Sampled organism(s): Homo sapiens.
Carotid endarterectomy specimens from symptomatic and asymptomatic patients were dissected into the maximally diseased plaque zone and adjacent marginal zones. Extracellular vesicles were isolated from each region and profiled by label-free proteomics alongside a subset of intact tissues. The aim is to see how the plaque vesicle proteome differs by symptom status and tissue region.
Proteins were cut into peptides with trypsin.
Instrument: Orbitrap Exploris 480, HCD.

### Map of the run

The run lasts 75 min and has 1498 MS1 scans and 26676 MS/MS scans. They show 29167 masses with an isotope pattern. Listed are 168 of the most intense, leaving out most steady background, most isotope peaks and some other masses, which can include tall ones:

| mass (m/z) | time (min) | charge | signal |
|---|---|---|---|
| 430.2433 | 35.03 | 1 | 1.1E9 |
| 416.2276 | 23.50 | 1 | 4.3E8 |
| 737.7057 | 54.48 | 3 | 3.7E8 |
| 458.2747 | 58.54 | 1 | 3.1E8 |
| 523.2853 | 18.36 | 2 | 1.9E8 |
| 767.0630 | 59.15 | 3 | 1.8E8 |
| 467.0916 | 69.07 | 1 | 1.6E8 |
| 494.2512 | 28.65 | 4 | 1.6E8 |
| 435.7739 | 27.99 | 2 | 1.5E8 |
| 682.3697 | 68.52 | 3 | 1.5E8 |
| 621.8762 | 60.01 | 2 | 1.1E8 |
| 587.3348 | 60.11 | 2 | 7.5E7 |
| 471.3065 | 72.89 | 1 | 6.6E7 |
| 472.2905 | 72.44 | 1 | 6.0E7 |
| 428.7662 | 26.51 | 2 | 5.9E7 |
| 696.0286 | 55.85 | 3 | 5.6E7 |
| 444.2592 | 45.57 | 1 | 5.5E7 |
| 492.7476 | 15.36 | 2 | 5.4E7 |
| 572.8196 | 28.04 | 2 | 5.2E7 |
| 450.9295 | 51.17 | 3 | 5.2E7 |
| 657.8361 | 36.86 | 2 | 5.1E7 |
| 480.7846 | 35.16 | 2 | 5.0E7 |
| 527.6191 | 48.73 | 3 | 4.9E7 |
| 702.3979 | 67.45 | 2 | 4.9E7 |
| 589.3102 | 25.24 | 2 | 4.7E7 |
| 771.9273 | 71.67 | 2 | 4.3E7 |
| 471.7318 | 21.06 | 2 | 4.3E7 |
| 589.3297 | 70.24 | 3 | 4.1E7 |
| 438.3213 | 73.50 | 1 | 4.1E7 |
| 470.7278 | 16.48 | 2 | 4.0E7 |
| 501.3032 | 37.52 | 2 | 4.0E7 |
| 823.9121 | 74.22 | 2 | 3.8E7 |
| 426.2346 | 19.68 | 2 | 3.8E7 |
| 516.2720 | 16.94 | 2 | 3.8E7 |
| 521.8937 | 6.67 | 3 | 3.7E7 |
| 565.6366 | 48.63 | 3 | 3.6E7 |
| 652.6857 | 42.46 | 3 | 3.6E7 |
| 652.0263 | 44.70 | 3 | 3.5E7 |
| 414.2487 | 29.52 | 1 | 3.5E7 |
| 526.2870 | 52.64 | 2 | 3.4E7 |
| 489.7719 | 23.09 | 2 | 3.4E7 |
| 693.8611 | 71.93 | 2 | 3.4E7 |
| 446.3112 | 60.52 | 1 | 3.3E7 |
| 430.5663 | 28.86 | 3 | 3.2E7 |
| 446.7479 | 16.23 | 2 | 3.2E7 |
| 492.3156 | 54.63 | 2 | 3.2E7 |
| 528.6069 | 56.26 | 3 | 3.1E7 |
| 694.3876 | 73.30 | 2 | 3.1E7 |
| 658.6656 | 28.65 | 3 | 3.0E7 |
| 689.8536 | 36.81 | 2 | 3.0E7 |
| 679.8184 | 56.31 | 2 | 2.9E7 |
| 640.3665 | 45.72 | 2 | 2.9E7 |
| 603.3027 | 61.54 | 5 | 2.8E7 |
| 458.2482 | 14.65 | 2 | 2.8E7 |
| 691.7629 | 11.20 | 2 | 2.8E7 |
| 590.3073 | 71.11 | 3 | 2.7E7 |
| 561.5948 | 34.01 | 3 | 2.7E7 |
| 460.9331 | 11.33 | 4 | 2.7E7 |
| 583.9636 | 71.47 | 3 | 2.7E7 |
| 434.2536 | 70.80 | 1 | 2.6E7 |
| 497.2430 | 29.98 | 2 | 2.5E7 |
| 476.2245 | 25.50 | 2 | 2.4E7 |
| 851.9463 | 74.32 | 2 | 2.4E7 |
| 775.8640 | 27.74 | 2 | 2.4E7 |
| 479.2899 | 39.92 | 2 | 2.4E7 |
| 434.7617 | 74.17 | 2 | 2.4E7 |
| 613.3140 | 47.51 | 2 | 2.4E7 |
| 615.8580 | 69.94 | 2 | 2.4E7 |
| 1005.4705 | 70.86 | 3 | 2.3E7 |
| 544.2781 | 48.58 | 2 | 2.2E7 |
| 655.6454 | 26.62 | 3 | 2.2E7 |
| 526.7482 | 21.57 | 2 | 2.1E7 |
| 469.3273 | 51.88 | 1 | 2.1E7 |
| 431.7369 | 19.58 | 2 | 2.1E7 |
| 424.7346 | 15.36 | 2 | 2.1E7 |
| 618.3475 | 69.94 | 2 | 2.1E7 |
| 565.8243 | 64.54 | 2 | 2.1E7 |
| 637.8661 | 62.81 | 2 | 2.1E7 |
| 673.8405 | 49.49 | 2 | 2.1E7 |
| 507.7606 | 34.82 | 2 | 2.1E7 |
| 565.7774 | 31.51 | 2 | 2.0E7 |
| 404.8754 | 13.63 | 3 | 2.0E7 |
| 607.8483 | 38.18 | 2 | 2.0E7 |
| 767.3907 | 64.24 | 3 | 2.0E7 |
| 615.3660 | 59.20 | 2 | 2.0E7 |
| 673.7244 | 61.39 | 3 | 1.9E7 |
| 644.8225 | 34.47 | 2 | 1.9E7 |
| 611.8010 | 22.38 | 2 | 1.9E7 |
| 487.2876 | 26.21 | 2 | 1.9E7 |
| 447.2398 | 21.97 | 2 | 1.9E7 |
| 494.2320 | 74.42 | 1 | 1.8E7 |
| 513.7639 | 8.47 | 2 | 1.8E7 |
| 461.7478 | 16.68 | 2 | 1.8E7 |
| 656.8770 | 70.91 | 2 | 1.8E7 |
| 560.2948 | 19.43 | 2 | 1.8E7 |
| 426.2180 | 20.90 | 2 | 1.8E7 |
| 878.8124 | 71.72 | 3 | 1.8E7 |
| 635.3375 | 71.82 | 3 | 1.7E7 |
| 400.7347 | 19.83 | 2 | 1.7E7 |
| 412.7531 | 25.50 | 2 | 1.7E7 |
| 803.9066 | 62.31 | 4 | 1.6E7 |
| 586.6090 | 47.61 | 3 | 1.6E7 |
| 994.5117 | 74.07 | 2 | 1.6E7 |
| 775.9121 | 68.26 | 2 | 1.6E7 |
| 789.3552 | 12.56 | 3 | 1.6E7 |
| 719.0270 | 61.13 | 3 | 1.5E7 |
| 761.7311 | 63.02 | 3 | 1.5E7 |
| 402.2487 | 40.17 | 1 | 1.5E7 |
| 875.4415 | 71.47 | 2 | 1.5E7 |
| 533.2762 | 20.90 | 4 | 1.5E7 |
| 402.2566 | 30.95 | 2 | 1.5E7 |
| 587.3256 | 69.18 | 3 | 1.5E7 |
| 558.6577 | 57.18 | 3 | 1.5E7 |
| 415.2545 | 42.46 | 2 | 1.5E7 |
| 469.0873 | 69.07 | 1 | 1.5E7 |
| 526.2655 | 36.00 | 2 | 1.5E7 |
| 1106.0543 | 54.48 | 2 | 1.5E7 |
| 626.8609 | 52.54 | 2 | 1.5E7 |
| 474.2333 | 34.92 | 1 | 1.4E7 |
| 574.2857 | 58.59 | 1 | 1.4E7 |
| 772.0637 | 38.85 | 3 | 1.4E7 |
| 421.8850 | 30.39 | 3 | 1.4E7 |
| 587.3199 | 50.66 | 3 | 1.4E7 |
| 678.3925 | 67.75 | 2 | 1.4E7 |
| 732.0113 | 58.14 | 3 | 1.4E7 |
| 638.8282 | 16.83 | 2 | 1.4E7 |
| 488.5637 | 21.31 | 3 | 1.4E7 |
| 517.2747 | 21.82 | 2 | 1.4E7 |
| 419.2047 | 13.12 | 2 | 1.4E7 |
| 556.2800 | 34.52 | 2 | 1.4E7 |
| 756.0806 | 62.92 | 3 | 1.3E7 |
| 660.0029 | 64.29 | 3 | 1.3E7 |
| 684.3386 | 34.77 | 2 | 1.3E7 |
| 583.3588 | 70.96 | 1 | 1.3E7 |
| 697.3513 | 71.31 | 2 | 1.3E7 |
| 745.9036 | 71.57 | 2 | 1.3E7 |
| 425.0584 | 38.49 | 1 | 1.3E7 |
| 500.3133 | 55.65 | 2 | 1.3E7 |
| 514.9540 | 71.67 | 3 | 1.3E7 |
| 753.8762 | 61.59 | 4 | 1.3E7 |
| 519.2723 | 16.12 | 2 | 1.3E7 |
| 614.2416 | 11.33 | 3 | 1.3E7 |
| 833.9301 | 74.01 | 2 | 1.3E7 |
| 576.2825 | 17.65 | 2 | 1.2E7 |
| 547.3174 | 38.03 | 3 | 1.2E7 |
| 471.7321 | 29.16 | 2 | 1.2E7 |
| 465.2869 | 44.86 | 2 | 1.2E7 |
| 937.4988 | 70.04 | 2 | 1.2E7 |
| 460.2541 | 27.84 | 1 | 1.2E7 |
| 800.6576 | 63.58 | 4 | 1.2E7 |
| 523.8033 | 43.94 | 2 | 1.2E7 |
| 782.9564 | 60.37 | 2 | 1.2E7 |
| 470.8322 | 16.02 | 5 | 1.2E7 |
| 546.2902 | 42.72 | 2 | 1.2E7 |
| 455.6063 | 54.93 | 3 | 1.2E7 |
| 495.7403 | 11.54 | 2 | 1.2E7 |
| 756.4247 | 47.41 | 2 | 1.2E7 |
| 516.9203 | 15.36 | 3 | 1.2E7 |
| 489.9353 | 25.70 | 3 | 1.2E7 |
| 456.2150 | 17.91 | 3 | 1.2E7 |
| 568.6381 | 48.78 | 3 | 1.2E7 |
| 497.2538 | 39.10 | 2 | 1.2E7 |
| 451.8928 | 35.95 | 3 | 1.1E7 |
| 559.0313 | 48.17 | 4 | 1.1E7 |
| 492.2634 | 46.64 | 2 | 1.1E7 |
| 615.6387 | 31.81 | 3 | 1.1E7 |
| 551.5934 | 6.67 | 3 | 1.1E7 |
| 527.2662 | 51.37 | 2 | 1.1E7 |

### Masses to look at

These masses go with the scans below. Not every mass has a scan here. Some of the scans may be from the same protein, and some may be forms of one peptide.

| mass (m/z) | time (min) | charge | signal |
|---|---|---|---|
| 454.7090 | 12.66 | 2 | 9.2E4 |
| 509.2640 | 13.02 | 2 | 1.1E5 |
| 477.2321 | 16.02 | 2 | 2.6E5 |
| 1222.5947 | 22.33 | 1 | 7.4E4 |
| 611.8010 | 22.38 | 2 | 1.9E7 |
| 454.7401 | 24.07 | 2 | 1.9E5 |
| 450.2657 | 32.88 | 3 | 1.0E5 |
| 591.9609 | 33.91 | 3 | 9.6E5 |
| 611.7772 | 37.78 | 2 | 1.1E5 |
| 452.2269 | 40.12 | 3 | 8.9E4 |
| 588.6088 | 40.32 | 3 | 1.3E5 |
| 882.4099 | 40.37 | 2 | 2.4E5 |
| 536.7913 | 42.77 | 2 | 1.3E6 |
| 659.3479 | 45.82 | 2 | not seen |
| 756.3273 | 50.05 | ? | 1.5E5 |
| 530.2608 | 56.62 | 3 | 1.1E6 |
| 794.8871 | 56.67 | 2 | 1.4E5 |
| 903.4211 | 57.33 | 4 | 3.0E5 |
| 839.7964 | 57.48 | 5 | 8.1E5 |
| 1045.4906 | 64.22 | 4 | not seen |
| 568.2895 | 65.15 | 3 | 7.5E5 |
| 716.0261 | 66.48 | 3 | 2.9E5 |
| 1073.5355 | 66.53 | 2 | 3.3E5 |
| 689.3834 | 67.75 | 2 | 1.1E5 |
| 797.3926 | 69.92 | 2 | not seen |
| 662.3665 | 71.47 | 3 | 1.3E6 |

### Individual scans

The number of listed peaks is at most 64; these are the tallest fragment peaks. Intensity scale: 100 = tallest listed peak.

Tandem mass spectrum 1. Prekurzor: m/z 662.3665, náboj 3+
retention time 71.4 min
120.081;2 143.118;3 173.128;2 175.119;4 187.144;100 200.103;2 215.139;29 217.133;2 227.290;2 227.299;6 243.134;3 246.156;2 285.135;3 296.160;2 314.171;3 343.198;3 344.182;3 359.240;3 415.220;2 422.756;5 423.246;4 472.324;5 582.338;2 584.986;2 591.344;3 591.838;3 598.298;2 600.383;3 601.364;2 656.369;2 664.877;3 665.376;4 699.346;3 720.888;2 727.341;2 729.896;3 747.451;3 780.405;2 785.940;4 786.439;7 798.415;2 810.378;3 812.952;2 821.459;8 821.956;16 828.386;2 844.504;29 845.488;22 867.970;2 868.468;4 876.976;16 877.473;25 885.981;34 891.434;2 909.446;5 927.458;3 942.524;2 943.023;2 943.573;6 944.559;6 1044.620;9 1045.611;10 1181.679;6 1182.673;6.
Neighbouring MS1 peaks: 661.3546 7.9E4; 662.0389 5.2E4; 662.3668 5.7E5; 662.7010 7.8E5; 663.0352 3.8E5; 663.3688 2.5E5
Fragment ions:
mz,ion
175.12,y1
246.16,y2
359.24,y3
472.32,y4
600.38,y5
747.45,y6
844.50,y7
422.76,y7^2
943.57,y8
1044.62,y9
1181.68,y10
591.34,y10^2
664.88,y11^2
785.94,y13^2
821.46,y14^2
885.98,y15^2
942.52,y16^2
215.14,b2
344.18,b3
415.22,b4
582.34,y10-H2O^2
720.89,y12-NH3^2
812.95,y14-NH3^2
876.98,y15-H2O^2
877.47,y15-NH3^2
187.14,a2
656.37,precursor-H2O^3
243.13,internal LQ[Deamidated]
285.14,internal FH
314.17,internal LQ[Deamidated]A
120.08,imm F
665.38,y11^2+i
786.44,y13^2+i
943.02,y16^2+i
1182.67,y10+i
Possible identities:
#1 TLQ[Deamidated]ALEFHTVPFQLLAR, probability 98%
Source protein: Galectin-3-binding protein (LGALS3BP, Q08380)

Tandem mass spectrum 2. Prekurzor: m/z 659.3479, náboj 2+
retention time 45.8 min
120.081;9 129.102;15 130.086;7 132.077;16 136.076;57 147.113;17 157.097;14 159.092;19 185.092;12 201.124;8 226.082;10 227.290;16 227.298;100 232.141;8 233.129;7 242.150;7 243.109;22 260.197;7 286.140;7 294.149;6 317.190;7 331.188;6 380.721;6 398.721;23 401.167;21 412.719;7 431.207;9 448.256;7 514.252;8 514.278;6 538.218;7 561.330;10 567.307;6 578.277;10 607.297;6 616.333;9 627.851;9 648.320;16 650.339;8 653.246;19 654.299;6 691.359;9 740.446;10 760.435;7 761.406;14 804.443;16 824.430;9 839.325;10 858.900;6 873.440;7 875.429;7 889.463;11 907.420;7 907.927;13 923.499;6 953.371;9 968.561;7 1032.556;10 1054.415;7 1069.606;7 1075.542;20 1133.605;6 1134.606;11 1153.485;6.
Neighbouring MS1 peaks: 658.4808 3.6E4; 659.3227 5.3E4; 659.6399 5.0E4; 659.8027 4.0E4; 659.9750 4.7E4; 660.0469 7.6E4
Fragment ions:
mz,ion
147.11,y1
294.15,y2
431.21,y3
578.28,y4
691.36,y5
804.44,y6
1032.56,y8
1133.61,y9
567.31,y9^2
185.09,b2
286.14,b3
401.17,b4
514.25,b5
129.10,y1-H2O
130.09,y1-NH3
514.28,y4-CH4SO
740.45,y6-CH4SO
968.56,y8-CH4SO
1069.61,y9-CH4SO
157.10,a2
650.34,precursor-H2O^2
120.08,imm F
Possible identities:
#1 SPTDILLFHM[Oxidation]K, probability 99%
Source protein: Collagen alpha-2(VI) chain (COL6A2, P12110)

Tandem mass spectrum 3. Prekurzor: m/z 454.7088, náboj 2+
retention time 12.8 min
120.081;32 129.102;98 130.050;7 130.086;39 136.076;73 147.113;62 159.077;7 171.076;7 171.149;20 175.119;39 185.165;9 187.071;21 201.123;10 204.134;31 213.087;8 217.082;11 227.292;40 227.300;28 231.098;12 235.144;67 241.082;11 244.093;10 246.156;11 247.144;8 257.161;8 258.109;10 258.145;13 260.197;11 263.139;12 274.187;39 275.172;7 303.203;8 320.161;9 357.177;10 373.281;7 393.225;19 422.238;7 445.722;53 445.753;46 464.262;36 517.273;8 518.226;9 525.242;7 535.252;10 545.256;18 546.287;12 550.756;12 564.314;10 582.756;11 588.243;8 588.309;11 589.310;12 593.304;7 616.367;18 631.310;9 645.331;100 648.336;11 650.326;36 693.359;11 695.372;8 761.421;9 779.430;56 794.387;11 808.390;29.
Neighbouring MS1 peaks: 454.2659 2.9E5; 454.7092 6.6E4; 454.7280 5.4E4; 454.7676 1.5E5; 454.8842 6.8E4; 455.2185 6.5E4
Fragment ions:
mz,ion
175.12,y1
246.16,y2
393.23,y3
464.26,y4
593.30,y5
650.33,y6
241.08,b2-H2O
231.10,a2
120.08,imm F
Possible identities:
#1 EEGEAFAR, probability 90%
Source protein: Ras-related protein Rab-2A (RAB2A, P61019) (or a close relative)

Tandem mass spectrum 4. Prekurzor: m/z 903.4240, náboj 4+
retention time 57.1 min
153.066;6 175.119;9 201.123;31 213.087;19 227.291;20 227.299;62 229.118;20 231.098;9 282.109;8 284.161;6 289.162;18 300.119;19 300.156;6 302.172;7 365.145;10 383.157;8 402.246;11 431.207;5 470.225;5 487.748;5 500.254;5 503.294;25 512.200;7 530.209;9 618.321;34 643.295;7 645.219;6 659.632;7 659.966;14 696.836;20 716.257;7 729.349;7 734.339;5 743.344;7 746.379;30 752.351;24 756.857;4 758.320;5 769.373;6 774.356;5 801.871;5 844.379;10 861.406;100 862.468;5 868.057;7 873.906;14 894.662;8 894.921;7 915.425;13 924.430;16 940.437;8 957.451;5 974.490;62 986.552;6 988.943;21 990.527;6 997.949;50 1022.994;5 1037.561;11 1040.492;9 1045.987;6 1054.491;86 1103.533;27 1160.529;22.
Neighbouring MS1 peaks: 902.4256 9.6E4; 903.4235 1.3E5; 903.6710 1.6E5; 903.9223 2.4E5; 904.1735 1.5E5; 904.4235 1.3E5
Fragment ions:
mz,ion
175.12,y1
289.16,y2
402.25,y3
503.29,y4
618.32,y5
746.38,y6
861.41,y7
431.21,y7^2
974.49,y8
487.75,y8^2
1103.53,y9
752.35,y13^2
229.12,b2
300.16,b3
756.86,b13^2
873.91,b15^2
924.43,b16^2
997.95,b17^2
1054.49,b18^2
1160.53,b20^2
729.35,y6-NH3
844.38,y7-NH3
743.34,y13-H2O^2
470.23,b5-H2O
915.43,b16-H2O^2
988.94,b17-H2O^2
1045.99,b18-NH3^2
201.12,a2
213.09,internal PD
231.10,internal TE
282.11,internal PDS-H2O
300.12,internal PDS
530.21,internal PDSTE
643.30,internal PDSTEI
Possible identities:
#1 DIASTPHELYRNDYATM[Oxidation]LPDSTEIDQDTINR, probability 99%
Source protein: Collagen alpha-2(VI) chain (COL6A2, P12110)

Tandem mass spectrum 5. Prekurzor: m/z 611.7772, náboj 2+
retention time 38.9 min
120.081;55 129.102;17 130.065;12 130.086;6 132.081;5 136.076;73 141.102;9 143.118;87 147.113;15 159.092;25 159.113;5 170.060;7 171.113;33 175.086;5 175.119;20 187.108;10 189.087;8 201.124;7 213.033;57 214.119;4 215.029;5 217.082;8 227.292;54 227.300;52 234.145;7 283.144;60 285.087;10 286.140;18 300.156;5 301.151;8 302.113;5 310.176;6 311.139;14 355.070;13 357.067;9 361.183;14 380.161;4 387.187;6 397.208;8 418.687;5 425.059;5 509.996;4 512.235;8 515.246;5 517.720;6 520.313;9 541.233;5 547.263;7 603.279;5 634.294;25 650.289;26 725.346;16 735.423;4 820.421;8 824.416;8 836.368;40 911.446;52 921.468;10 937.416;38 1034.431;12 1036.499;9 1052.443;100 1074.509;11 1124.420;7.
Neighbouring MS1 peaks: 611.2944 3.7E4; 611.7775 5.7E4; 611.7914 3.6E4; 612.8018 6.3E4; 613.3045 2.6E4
Fragment ions:
mz,ion
175.12,y1
361.18,y3
547.26,y4
634.29,y5
836.37,y6
418.69,y6^2
937.42,y7
1052.44,y8
171.11,b2
286.14,b3
387.19,b4
1034.43,y8-H2O
517.72,y8-H2O^2
143.12,a2
159.09,imm W
Possible identities:
#1 AVDTW[Oxidation]SWGER, probability 70%
Source protein: Galectin-3-binding protein (LGALS3BP, Q08380), if the peptide is right

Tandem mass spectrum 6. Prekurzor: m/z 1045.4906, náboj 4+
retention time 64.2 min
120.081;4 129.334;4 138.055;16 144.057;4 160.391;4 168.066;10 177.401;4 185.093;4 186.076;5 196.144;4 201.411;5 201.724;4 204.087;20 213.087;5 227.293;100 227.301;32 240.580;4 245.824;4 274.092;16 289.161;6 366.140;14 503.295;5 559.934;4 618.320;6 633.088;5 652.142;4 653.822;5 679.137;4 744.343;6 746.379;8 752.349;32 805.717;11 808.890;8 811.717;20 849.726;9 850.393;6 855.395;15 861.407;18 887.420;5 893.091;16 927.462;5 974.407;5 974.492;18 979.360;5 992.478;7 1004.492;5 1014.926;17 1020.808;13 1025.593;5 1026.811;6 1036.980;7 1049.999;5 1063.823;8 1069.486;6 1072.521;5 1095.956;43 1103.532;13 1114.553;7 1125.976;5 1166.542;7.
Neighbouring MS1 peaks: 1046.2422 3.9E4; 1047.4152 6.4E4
Against scan 4, the neutral mass is about 568.27 Da heavier. Recurring here: that scan's y2, y4, y5, y6, y7, y8, y9 and y13^2.
Fragment ions:
mz,ion
289.16,y2
503.30,y4
618.32,y5
746.38,y6
861.41,y7
974.49,y8
1103.53,y9
752.35,y13^2
808.89,y14^2
1072.52,b10
653.82,b12^2
Possible identities:
#1 EQ[Deamidated]GLRDIASTPHELYRNDYATMLPDSTEIDQDTINR, probability 70%
#2 EQGLRDIASTPHELYRN[Deamidated]DYATMLPDSTEIDQDTINR, probability 5%
Source protein: Collagen alpha-2(VI) chain (COL6A2, P12110), if the peptide is right

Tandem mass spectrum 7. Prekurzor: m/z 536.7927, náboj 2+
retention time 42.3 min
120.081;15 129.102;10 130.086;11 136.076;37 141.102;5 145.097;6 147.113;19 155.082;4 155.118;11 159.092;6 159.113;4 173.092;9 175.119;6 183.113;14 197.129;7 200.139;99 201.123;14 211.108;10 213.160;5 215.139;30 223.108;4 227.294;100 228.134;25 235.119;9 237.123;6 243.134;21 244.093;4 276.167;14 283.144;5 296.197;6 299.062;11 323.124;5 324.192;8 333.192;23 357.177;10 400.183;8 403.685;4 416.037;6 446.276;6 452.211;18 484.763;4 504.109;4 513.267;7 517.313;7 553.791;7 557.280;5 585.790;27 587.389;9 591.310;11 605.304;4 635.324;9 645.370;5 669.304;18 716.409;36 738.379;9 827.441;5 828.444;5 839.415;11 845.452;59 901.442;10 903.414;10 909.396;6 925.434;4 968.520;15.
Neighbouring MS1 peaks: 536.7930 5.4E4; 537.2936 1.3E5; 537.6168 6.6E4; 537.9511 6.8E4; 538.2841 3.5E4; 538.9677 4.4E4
Fragment ions:
mz,ion
147.11,y1
333.19,y2
446.28,y3
517.31,y4
645.37,y5
716.41,y6
845.45,y7
228.13,b2
357.18,b3
129.10,y1-H2O
130.09,y1-NH3
827.44,y7-H2O
211.11,b2-NH3
200.14,a2
400.18,internal EAQA
159.09,imm W
828.44,y7-H2O+i
Possible identities:
#1 NLEAQALWK, probability 99%
Source protein: Galectin-3-binding protein (LGALS3BP, Q08380)

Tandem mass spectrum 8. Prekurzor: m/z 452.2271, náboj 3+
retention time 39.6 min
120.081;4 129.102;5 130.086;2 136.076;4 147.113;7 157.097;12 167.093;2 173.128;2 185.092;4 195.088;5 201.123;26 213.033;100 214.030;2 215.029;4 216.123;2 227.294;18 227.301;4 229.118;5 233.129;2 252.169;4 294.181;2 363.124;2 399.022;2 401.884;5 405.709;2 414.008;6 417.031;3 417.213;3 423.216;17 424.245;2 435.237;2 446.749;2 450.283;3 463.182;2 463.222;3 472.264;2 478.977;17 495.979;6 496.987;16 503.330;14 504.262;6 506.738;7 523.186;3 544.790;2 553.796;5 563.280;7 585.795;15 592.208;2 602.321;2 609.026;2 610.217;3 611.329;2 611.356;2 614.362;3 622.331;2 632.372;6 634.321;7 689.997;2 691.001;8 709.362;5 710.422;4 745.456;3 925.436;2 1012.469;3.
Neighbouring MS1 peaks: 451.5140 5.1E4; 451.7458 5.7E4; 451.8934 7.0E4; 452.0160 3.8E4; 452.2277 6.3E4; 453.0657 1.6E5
Fragment ions:
mz,ion
147.11,y1
503.33,y4
252.17,y4^2
632.37,y5
745.46,y6
446.75,y7^2
504.26,y8^2
585.80,y9^2
634.32,y10^2
423.22,y10^3
185.09,b2
463.18,b4
610.22,b5
129.10,y1-H2O
130.09,y1-NH3
614.36,y5-H2O
472.26,y8-CH4SO^2
553.80,y9-CH4SO^2
602.32,y10-CH4SO^2
592.21,b5-H2O
157.10,a2
523.19,internal PYDM[Oxidation]
136.08,imm Y
Possible identities:
#1 SPYDM[Oxidation]LESIRK, probability 99%
Source protein: Annexin A2 (ANXA2, P07355) (or a close relative)

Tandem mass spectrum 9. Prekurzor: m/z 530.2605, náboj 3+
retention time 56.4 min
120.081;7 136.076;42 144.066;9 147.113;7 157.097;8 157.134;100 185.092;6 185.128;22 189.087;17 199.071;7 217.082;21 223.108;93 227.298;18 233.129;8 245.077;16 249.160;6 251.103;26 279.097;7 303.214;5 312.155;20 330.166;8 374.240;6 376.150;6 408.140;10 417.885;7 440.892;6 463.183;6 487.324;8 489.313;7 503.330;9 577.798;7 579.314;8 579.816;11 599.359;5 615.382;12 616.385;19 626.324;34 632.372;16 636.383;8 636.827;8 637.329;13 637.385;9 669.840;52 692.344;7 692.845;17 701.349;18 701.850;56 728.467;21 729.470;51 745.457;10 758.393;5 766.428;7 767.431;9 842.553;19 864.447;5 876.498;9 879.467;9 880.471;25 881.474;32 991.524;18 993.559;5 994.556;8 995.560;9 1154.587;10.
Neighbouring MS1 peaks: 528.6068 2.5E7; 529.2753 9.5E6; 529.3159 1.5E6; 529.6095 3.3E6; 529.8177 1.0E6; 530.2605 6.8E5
Relative to scan 8, this peptide measures about 234.10 Da heavier. The peaks in common include scan 8's y1, y4, y5 and y6.
Fragment ions:
mz,ion
147.11,y1
303.21,y2
503.33,y4
632.37,y5
745.46,y6
876.50,y7
991.52,y8
1154.59,y9
577.80,y9^2
626.32,y10^2
417.89,y10^3
669.84,y11^2
251.10,b2
223.11,a2
312.16,internal LES-H2O
330.17,internal LES
376.15,internal PYD
463.18,internal SPYD
136.08,imm Y
Possible identities:
#1 SYSPYDMLESIRK, probability 99%
Source protein: Annexin A2 (ANXA2, P07355) (or a close relative)

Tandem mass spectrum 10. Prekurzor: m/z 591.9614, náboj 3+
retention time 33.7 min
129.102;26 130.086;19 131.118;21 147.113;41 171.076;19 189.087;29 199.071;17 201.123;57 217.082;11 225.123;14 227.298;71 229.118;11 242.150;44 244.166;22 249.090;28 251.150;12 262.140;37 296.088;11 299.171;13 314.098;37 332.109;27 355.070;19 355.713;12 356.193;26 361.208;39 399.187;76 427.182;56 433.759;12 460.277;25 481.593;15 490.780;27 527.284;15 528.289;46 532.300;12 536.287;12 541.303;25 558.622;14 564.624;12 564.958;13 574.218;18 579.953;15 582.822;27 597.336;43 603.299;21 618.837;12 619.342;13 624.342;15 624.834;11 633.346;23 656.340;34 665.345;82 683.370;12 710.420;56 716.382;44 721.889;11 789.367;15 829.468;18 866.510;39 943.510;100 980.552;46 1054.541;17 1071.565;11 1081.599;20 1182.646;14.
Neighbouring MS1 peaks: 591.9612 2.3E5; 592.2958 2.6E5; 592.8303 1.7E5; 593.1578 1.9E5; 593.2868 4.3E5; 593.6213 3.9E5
Fragment ions:
mz,ion
147.11,y1
262.14,y2
361.21,y3
460.28,y4
597.34,y5
299.17,y5^2
710.42,y6
355.71,y6^2
866.51,y8
433.76,y8^2
980.55,y9
490.78,y9^2
1081.60,y10
541.30,y10^2
1182.65,y11
665.35,y12^2
721.89,y13^2
481.59,y13^3
217.08,b2
332.11,b3
129.10,y1-H2O
130.09,y1-NH3
532.30,y10-H2O^2
582.82,y11-H2O^2
633.35,y12-CH4SO^2
656.34,y12-H2O^2
199.07,b2-H2O
314.10,b3-H2O
427.18,b4-H2O
574.22,b5-H2O
189.09,a2
201.12,internal DI-CO
229.12,internal DI
249.09,internal M[Oxidation]T
251.15,internal IH
Possible identities:
#1 ESDIM[Oxidation]TTNGVIHVVDK, probability 99%
Source protein: Periostin (POSTN, Q15063)
Probably co-isolated: IQNILTEEPK/2 at m/z 592.83, with b2 242.15, y2 244.17, b3 356.19, y5 603.30, y6 716.38, y7 829.47, y8 943.51, y9 1071.57

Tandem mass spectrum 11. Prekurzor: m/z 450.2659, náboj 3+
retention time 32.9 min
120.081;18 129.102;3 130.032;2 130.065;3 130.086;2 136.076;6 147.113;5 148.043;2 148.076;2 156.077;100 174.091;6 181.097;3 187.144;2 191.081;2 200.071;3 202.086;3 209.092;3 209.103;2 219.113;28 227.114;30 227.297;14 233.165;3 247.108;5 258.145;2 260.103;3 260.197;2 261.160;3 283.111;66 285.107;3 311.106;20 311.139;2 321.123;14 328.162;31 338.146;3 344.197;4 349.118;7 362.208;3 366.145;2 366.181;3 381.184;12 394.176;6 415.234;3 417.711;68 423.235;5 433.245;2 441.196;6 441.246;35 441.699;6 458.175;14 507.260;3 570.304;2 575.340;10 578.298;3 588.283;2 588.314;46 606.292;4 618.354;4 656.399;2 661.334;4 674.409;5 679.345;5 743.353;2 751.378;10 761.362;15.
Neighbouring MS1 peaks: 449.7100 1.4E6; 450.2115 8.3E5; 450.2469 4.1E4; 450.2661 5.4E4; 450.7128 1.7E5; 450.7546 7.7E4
Fragment ions:
mz,ion
147.11,y1
260.20,y2
187.14,y3^2
656.40,y6
618.35,y11^2
129.10,y1-H2O
130.09,y1-NH3
Possible identities:
#1 ITEVIHGEPIIK, probability 45%
Source protein: Periostin (POSTN, Q15063), if the peptide is right

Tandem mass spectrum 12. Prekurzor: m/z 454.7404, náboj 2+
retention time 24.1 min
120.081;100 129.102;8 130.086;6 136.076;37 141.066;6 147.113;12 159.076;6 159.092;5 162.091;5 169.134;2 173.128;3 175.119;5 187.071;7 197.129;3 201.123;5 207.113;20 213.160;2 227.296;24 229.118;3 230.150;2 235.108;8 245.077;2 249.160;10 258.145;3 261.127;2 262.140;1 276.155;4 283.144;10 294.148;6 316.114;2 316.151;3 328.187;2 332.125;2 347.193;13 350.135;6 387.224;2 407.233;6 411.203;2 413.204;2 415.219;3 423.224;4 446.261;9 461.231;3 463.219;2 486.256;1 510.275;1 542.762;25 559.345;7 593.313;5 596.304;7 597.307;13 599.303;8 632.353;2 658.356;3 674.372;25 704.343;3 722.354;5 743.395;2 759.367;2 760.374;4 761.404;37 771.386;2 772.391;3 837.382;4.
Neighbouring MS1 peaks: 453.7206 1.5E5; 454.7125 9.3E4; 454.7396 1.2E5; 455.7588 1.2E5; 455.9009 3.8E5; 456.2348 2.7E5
Fragment ions:
mz,ion
147.11,y1
276.16,y2
347.19,y3
446.26,y4
559.35,y5
674.37,y6
761.40,y7
235.11,b2
350.14,b3
463.22,b4
129.10,y1-H2O
130.09,y1-NH3
258.15,y2-H2O
743.40,y7-H2O
332.13,b3-H2O
207.11,a2
201.12,internal DL-CO
213.16,internal LV
229.12,internal DL
316.15,internal SDL
328.19,internal DLV
415.22,internal SDLV
120.08,imm F
Possible identities:
#1 FSDLVAEK, probability 99%
Source protein: Collagen alpha-2(VI) chain (COL6A2, P12110)

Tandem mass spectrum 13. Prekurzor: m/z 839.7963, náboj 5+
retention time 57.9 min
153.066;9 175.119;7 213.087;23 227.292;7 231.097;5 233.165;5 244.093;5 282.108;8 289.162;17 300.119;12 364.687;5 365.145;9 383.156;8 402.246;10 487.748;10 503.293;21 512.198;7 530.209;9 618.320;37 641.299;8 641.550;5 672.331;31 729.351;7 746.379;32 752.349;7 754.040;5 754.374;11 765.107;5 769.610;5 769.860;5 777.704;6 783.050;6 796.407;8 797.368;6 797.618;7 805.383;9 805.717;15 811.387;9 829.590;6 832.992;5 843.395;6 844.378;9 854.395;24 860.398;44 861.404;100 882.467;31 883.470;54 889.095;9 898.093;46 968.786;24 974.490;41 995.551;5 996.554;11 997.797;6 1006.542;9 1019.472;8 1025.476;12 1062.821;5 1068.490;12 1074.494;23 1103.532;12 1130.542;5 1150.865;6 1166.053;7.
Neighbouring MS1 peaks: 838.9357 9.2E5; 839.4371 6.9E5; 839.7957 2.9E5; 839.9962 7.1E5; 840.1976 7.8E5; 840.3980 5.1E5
Against scan 4, this peptide measures about 584.28 Da heavier. Shared peaks include scan 4's y4, y5, y6, y7, y8, y8^2, y9 and y13^2. Moved by the same mass, divided by the ion's charge: scan 4's b15^2 to 1166.05 (b20^2 here).
Fragment ions:
mz,ion
175.12,y1
289.16,y2
402.25,y3
503.29,y4
618.32,y5
746.38,y6
861.40,y7
974.49,y8
487.75,y8^2
1103.53,y9
752.35,y13^2
883.47,b8
1130.54,b19^2
1166.05,b20^2
777.70,b20^3
811.39,b21^3
860.40,b22^3
898.09,b23^3
968.79,b25^3
997.80,b26^3
1074.49,b28^3
729.35,y6-NH3
364.69,y6-H2O^2
843.40,y7-H2O
844.38,y7-NH3
213.09,internal PD
231.10,internal TE
244.09,internal DQ
282.11,internal PDS-H2O
300.12,internal PDS
530.21,internal PDSTE
796.41,internal PHELYR
Possible identities:
#1 EQGLRDIASTPHELYRN[Deamidated]DYATM[Oxidation]LPDSTEIDQDTINR, probability 70%
Source protein: Collagen alpha-2(VI) chain (COL6A2, P12110), if the peptide is right

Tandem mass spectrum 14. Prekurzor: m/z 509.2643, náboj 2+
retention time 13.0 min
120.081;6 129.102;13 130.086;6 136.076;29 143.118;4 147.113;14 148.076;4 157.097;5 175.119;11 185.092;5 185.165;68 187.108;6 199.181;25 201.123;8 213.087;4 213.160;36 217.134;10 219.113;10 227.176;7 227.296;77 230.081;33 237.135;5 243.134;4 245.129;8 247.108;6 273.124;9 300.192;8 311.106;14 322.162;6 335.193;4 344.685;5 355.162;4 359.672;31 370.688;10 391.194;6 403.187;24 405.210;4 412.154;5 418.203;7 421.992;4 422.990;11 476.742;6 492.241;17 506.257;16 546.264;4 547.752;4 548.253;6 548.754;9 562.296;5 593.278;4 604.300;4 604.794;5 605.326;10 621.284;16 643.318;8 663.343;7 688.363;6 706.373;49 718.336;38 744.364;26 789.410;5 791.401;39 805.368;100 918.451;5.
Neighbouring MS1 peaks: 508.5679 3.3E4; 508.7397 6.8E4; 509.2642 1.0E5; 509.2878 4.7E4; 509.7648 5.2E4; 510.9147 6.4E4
Fragment ions:
mz,ion
175.12,y1
405.21,y3
506.26,y4
621.28,y5
718.34,y6
359.67,y6^2
805.37,y7
403.19,y7^2
918.45,y8
213.16,b2
300.19,b3
185.17,a2
Possible identities:
#1 VISPDTTER, probability 99%
Source protein: Collagen alpha-2(VI) chain (COL6A2, P12110)

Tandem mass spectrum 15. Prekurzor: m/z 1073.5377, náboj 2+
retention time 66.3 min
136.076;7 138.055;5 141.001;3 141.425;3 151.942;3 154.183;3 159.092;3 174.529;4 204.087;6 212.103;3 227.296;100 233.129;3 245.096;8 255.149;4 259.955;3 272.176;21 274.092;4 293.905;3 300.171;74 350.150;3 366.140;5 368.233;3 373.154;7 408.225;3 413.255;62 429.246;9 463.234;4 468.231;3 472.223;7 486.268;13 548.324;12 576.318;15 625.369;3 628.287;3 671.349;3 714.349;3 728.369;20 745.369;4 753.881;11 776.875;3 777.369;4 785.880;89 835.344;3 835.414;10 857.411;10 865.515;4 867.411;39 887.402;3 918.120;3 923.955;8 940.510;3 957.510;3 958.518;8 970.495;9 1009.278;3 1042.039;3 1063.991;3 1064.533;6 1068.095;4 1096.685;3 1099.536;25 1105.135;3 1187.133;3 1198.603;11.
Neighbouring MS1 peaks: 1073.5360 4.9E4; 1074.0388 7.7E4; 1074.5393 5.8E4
Fragment ions:
mz,ion
429.25,y4
486.27,y5
671.35,y7
728.37,y8
857.41,y9
970.50,y10
1099.54,y11
1198.60,y12
785.88,y15^2
867.41,y16^2
923.96,y17^2
300.17,b2
413.26,b3
576.32,b4
753.88,y15-CH4SO^2
776.88,y15-H2O^2
777.37,y15-NH3^2
835.41,y16-CH4SO^2
272.18,a2
548.32,a4
1064.53,precursor-H2O^2
212.10,internal GPG
245.10,internal PM[Oxidation]
373.15,internal PM[Oxidation]Q
472.22,internal PM[Oxidation]QV
714.35,internal PM[Oxidation]QVEL
136.08,imm Y
159.09,imm W
Possible identities:
#1 WLLYPM[Oxidation]QVELEGGQGPGQK, probability 99%
Source protein: Integrin alpha-7 (ITGA7, Q13683)

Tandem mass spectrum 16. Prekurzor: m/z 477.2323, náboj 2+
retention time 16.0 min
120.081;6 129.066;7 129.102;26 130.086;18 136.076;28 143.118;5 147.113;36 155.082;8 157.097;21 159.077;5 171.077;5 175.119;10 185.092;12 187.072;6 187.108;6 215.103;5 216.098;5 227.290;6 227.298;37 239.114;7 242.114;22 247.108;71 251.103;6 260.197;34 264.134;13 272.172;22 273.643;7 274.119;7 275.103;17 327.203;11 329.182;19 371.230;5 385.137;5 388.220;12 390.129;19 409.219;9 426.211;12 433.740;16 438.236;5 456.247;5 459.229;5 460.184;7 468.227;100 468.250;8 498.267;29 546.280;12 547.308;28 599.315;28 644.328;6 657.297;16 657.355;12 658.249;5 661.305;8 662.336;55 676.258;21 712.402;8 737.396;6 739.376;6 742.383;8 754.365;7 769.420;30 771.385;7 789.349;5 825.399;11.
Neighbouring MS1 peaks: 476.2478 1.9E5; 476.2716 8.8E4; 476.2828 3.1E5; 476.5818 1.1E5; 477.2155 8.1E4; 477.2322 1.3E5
Fragment ions:
mz,ion
147.11,y1
260.20,y2
547.31,y5
662.34,y6
825.40,y7
129.10,y1-H2O
130.09,y1-NH3
371.23,y3-H2O
644.33,y6-H2O
274.12,b2-H2O
275.10,b2-NH3
390.13,b3-NH3
460.18,b4-H2O
676.26,b6-H2O
789.35,b7-H2O
264.13,a2
468.23,precursor-H2O^2
159.08,internal AS
187.07,internal DA
136.08,imm Y
Possible identities:
#1 QYDASELK, probability 99%
Source protein: Annexin A2 (ANXA2, P07355) (or a close relative)

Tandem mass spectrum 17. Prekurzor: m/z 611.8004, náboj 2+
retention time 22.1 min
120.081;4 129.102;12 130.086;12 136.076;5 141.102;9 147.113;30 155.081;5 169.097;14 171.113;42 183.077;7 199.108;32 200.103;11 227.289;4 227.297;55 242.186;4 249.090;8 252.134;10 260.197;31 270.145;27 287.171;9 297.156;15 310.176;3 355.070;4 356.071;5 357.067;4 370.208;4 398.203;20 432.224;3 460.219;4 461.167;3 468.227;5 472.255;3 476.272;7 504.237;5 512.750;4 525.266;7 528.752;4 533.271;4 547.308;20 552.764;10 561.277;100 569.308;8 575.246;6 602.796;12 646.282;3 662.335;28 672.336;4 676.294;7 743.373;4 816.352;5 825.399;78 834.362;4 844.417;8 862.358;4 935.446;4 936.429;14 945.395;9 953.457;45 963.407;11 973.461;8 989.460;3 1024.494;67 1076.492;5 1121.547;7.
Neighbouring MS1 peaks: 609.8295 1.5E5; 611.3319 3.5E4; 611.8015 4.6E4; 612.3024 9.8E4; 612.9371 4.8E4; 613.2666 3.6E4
Relative to scan 16, this peptide measures about 269.14 Da heavier. Shared peaks include scan 16's y1, y2, y5, y6 and y7.
Fragment ions:
mz,ion
147.11,y1
260.20,y2
476.27,y4
547.31,y5
662.34,y6
825.40,y7
953.46,y8
1024.49,y9
512.75,y9^2
1121.55,y10
199.11,b2
270.15,b3
398.20,b4
676.29,b6
834.36,b8
963.41,b9
1076.49,b10
129.10,y1-H2O
130.09,y1-NH3
242.19,y2-H2O
935.45,y8-H2O
936.43,y8-NH3
468.23,y8-H2O^2
504.24,y9-NH3^2
552.76,y10-NH3^2
252.13,b3-H2O
816.35,b8-H2O
945.40,b9-H2O
171.11,a2
370.21,a4
602.80,precursor-H2O^2
141.10,internal PA-CO
169.10,internal PA
200.10,internal AQ
297.16,internal PAQ
460.22,internal PAQY
575.25,internal PAQYD
646.28,internal PAQYDA
136.08,imm Y
Possible identities:
#1 TPAQYDASELK, probability 99%
Source protein: Annexin A2 (ANXA2, P07355) (or a close relative)

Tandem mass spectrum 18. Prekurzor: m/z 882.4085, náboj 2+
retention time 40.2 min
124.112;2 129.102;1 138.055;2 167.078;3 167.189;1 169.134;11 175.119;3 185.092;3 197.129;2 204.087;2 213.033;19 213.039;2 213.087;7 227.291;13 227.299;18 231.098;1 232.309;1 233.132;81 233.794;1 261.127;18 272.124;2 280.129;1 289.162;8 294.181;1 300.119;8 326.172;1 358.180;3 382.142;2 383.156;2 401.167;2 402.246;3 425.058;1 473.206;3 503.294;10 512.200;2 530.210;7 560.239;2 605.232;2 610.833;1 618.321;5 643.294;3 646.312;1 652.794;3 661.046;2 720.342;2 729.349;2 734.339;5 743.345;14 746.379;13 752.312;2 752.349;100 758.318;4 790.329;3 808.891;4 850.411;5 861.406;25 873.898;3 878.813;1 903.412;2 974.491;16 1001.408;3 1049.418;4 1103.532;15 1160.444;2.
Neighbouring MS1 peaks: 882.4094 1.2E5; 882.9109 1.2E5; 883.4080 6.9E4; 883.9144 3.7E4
Against scan 4, the neutral mass is about 1846.86 Da lighter. Shared peaks include that scan's y3, y4, y5, y6, y7, y8, y9 and y13^2.
Fragment ions:
mz,ion
175.12,y1
289.16,y2
402.25,y3
503.29,y4
618.32,y5
746.38,y6
861.41,y7
974.49,y8
1103.53,y9
646.31,y11^2
752.35,y13^2
808.89,y14^2
261.13,b2
358.18,b3
473.21,b4
560.24,b5
790.33,b7
903.41,b8
729.35,y6-NH3
743.35,y13-H2O^2
197.13,b2-CH4SO
294.18,b3-CH4SO
233.13,a2
850.41,precursor-CH4SO^2
873.90,precursor-NH3^2
185.09,internal PD-CO
213.09,internal PD
231.10,internal TE
300.12,internal PDS
326.17,internal LPD
401.17,internal PDST
530.21,internal PDSTE
643.29,internal PDSTEI
Possible identities:
#1 M[Oxidation]LPDSTEIDQDTINR, probability 99%
Source protein: Collagen alpha-2(VI) chain (COL6A2, P12110)

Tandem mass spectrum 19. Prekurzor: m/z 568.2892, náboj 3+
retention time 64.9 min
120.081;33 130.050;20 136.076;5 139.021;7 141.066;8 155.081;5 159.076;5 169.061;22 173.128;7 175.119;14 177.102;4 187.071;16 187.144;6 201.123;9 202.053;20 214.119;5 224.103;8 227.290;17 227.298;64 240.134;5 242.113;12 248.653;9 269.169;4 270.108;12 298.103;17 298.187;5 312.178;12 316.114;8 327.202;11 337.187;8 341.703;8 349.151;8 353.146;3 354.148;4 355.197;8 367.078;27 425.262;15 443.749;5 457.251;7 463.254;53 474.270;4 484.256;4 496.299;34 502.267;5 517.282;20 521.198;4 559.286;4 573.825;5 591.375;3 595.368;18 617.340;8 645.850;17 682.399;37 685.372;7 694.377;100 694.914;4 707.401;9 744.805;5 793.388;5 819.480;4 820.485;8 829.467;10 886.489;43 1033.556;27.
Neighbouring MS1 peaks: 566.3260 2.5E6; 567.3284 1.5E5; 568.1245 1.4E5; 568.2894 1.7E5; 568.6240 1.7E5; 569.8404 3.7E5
Fragment ions:
mz,ion
175.12,y1
312.18,y2
425.26,y3
496.30,y4
248.65,y4^2
595.37,y5
298.19,y5^2
682.40,y6
341.70,y6^2
829.47,y7
886.49,y8
443.75,y8^2
1033.56,y9
517.28,y9^2
573.83,y10^2
617.34,y11^2
645.85,y12^2
694.38,y13^2
463.25,y13^3
187.07,b2
316.11,b3
685.37,y13-H2O^2
169.06,b2-H2O
298.10,b3-H2O
159.08,a2
155.08,internal PG
173.13,internal SL-CO
201.12,internal SL
224.10,internal PGS-H2O
242.11,internal PGS
355.20,internal PGSL
502.27,internal PGSLF
559.29,internal PGSLFG
120.08,imm F
Possible identities:
#1 EGEPGSLFGFSVALHR, probability 99%
Source protein: Integrin alpha-7 (ITGA7, Q13683)

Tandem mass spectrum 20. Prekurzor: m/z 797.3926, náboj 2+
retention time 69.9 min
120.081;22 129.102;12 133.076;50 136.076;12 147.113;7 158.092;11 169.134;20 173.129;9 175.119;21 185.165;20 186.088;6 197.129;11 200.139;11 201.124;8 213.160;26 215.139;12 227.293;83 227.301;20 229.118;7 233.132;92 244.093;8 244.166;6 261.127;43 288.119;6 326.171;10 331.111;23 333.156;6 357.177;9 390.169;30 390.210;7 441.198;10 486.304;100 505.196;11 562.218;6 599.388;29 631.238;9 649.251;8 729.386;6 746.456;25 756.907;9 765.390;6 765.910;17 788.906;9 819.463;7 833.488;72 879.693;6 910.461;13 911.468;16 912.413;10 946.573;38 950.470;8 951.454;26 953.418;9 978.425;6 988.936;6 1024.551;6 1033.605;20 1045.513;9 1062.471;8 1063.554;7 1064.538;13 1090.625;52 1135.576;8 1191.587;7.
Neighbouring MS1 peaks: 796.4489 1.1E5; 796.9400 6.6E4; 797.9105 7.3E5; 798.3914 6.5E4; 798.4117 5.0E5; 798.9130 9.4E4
Fragment ions:
mz,ion
175.12,y1
390.21,y3
765.39,y6
951.45,y8
1064.54,y9
1135.58,y10
158.09,y1-NH3
441.20,b4-H2O
215.14,a2
120.08,imm F
Possible identities:
#1 ELSEALGQ[Deamidated]IFDSQR, probability 75%
Source protein: Galectin-3-binding protein (LGALS3BP, Q08380), if the peptide is right

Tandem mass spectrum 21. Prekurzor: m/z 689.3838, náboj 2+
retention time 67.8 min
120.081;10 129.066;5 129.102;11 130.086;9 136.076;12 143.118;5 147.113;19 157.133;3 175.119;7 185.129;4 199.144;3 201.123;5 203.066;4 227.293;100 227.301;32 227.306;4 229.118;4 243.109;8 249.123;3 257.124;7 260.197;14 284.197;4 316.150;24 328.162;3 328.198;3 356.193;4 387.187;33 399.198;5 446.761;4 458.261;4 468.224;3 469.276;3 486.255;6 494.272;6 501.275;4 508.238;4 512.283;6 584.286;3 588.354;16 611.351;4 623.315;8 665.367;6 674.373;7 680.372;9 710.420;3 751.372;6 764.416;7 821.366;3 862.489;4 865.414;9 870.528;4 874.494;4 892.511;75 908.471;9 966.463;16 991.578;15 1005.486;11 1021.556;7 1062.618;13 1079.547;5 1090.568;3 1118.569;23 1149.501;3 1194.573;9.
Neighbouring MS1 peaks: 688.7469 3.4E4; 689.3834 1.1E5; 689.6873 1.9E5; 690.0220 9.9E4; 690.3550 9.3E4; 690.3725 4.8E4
Fragment ions:
mz,ion
147.11,y1
260.20,y2
892.51,y8
446.76,y8^2
991.58,y9
1062.62,y10
588.35,y11^2
203.07,b2
316.15,b3
387.19,b4
486.26,b5
821.37,b8
1005.49,b10
1118.57,b11
129.10,y1-H2O
130.09,y1-NH3
874.49,y8-H2O
458.26,a5
680.37,precursor-H2O^2
157.13,internal LA-CO
185.13,internal LA
201.12,internal DL-CO
229.12,internal DL
284.20,internal LAV
Possible identities:
#1 SDLAVPSELALLK with a sodium ion in place of a proton (+21.982 Da); the site is not settled, probability 90%
Source protein: Galectin-3-binding protein (LGALS3BP, Q08380)

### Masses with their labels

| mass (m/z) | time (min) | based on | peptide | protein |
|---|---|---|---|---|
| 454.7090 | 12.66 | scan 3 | EEGEAFAR | RAB2A (or a close relative) |
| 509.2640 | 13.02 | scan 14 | VISPDTTER | COL6A2 |
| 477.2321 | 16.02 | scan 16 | QYDASELK | ANXA2 (or a close relative) |
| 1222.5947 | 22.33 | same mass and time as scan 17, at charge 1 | TPAQYDASELK | ANXA2 (or a close relative) |
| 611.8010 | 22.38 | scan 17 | TPAQYDASELK | ANXA2 (or a close relative) |
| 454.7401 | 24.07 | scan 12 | FSDLVAEK | COL6A2 |
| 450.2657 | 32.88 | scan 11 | ITEVIHGEPIIK (only a guess) | POSTN, if the peptide is right |
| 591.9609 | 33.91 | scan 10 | ESDIM[Oxidation]TTNGVIHVVDK | POSTN |
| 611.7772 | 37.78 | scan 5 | AVDTW[Oxidation]SWGER (uncertain) | LGALS3BP, if the peptide is right |
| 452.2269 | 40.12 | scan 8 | SPYDM[Oxidation]LESIRK | ANXA2 (or a close relative) |
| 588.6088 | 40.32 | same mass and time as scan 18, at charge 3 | M[Oxidation]LPDSTEIDQDTINR | COL6A2 |
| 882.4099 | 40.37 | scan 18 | M[Oxidation]LPDSTEIDQDTINR | COL6A2 |
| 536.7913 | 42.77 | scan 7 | NLEAQALWK | LGALS3BP |
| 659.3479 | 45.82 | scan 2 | SPTDILLFHM[Oxidation]K | COL6A2 |
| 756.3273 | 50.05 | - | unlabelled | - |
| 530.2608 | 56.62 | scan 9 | SYSPYDMLESIRK | ANXA2 (or a close relative) |
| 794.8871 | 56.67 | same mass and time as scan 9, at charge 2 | SYSPYDMLESIRK | ANXA2 (or a close relative) |
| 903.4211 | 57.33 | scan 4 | DIASTPHELYRNDYATM[Oxidation]LPDSTEIDQDTINR | COL6A2 |
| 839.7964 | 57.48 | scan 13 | EQGLRDIASTPHELYRN[Deamidated]DYATM[Oxidation]LPDSTEIDQDTINR (uncertain) | COL6A2, if the peptide is right |
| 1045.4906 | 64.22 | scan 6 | EQ[Deamidated]GLRDIASTPHELYRNDYATMLPDSTEIDQDTINR (uncertain) | COL6A2, if the peptide is right |
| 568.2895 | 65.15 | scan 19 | EGEPGSLFGFSVALHR | ITGA7 |
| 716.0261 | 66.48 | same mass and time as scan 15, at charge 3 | WLLYPM[Oxidation]QVELEGGQGPGQK | ITGA7 |
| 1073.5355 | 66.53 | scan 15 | WLLYPM[Oxidation]QVELEGGQGPGQK | ITGA7 |
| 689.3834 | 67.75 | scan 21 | SDLAVPSELALLK + a sodium ion in place of a proton (+21.982 Da) (site open) | LGALS3BP |
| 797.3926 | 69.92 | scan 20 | ELSEALGQ[Deamidated]IFDSQR (uncertain) | LGALS3BP, if the peptide is right |
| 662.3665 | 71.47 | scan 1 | TLQ[Deamidated]ALEFHTVPFQLLAR | LGALS3BP |

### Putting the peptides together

- Scans 1, 7 and 21: 3 peptides of Galectin-3-binding protein (LGALS3BP, Q08380). These scans cover residues 179-187, 311-323 and 377-393 of its 585 residues. Scans 5 and 20 may belong here too.
- Scans 2, 4, 12, 14 and 18: 5 peptides of Collagen alpha-2(VI) chain (COL6A2, P12110). These scans cover residues 25-33, 61-71, 203-233 and 789-796 of its 1019 residues. Scans 6 and 13 may belong here too.
- Scans 8, 9, 16 and 17: 4 peptides of Annexin A2 (ANXA2, P07355). These scans cover residues 105-115 and 234-246 of its 339 residues. Each could also come from a close relative.
- Scans 15 and 19: 2 peptides of Integrin alpha-7 (ITGA7, Q13683). These scans cover residues 45-60 and 918-936 of its 1181 residues.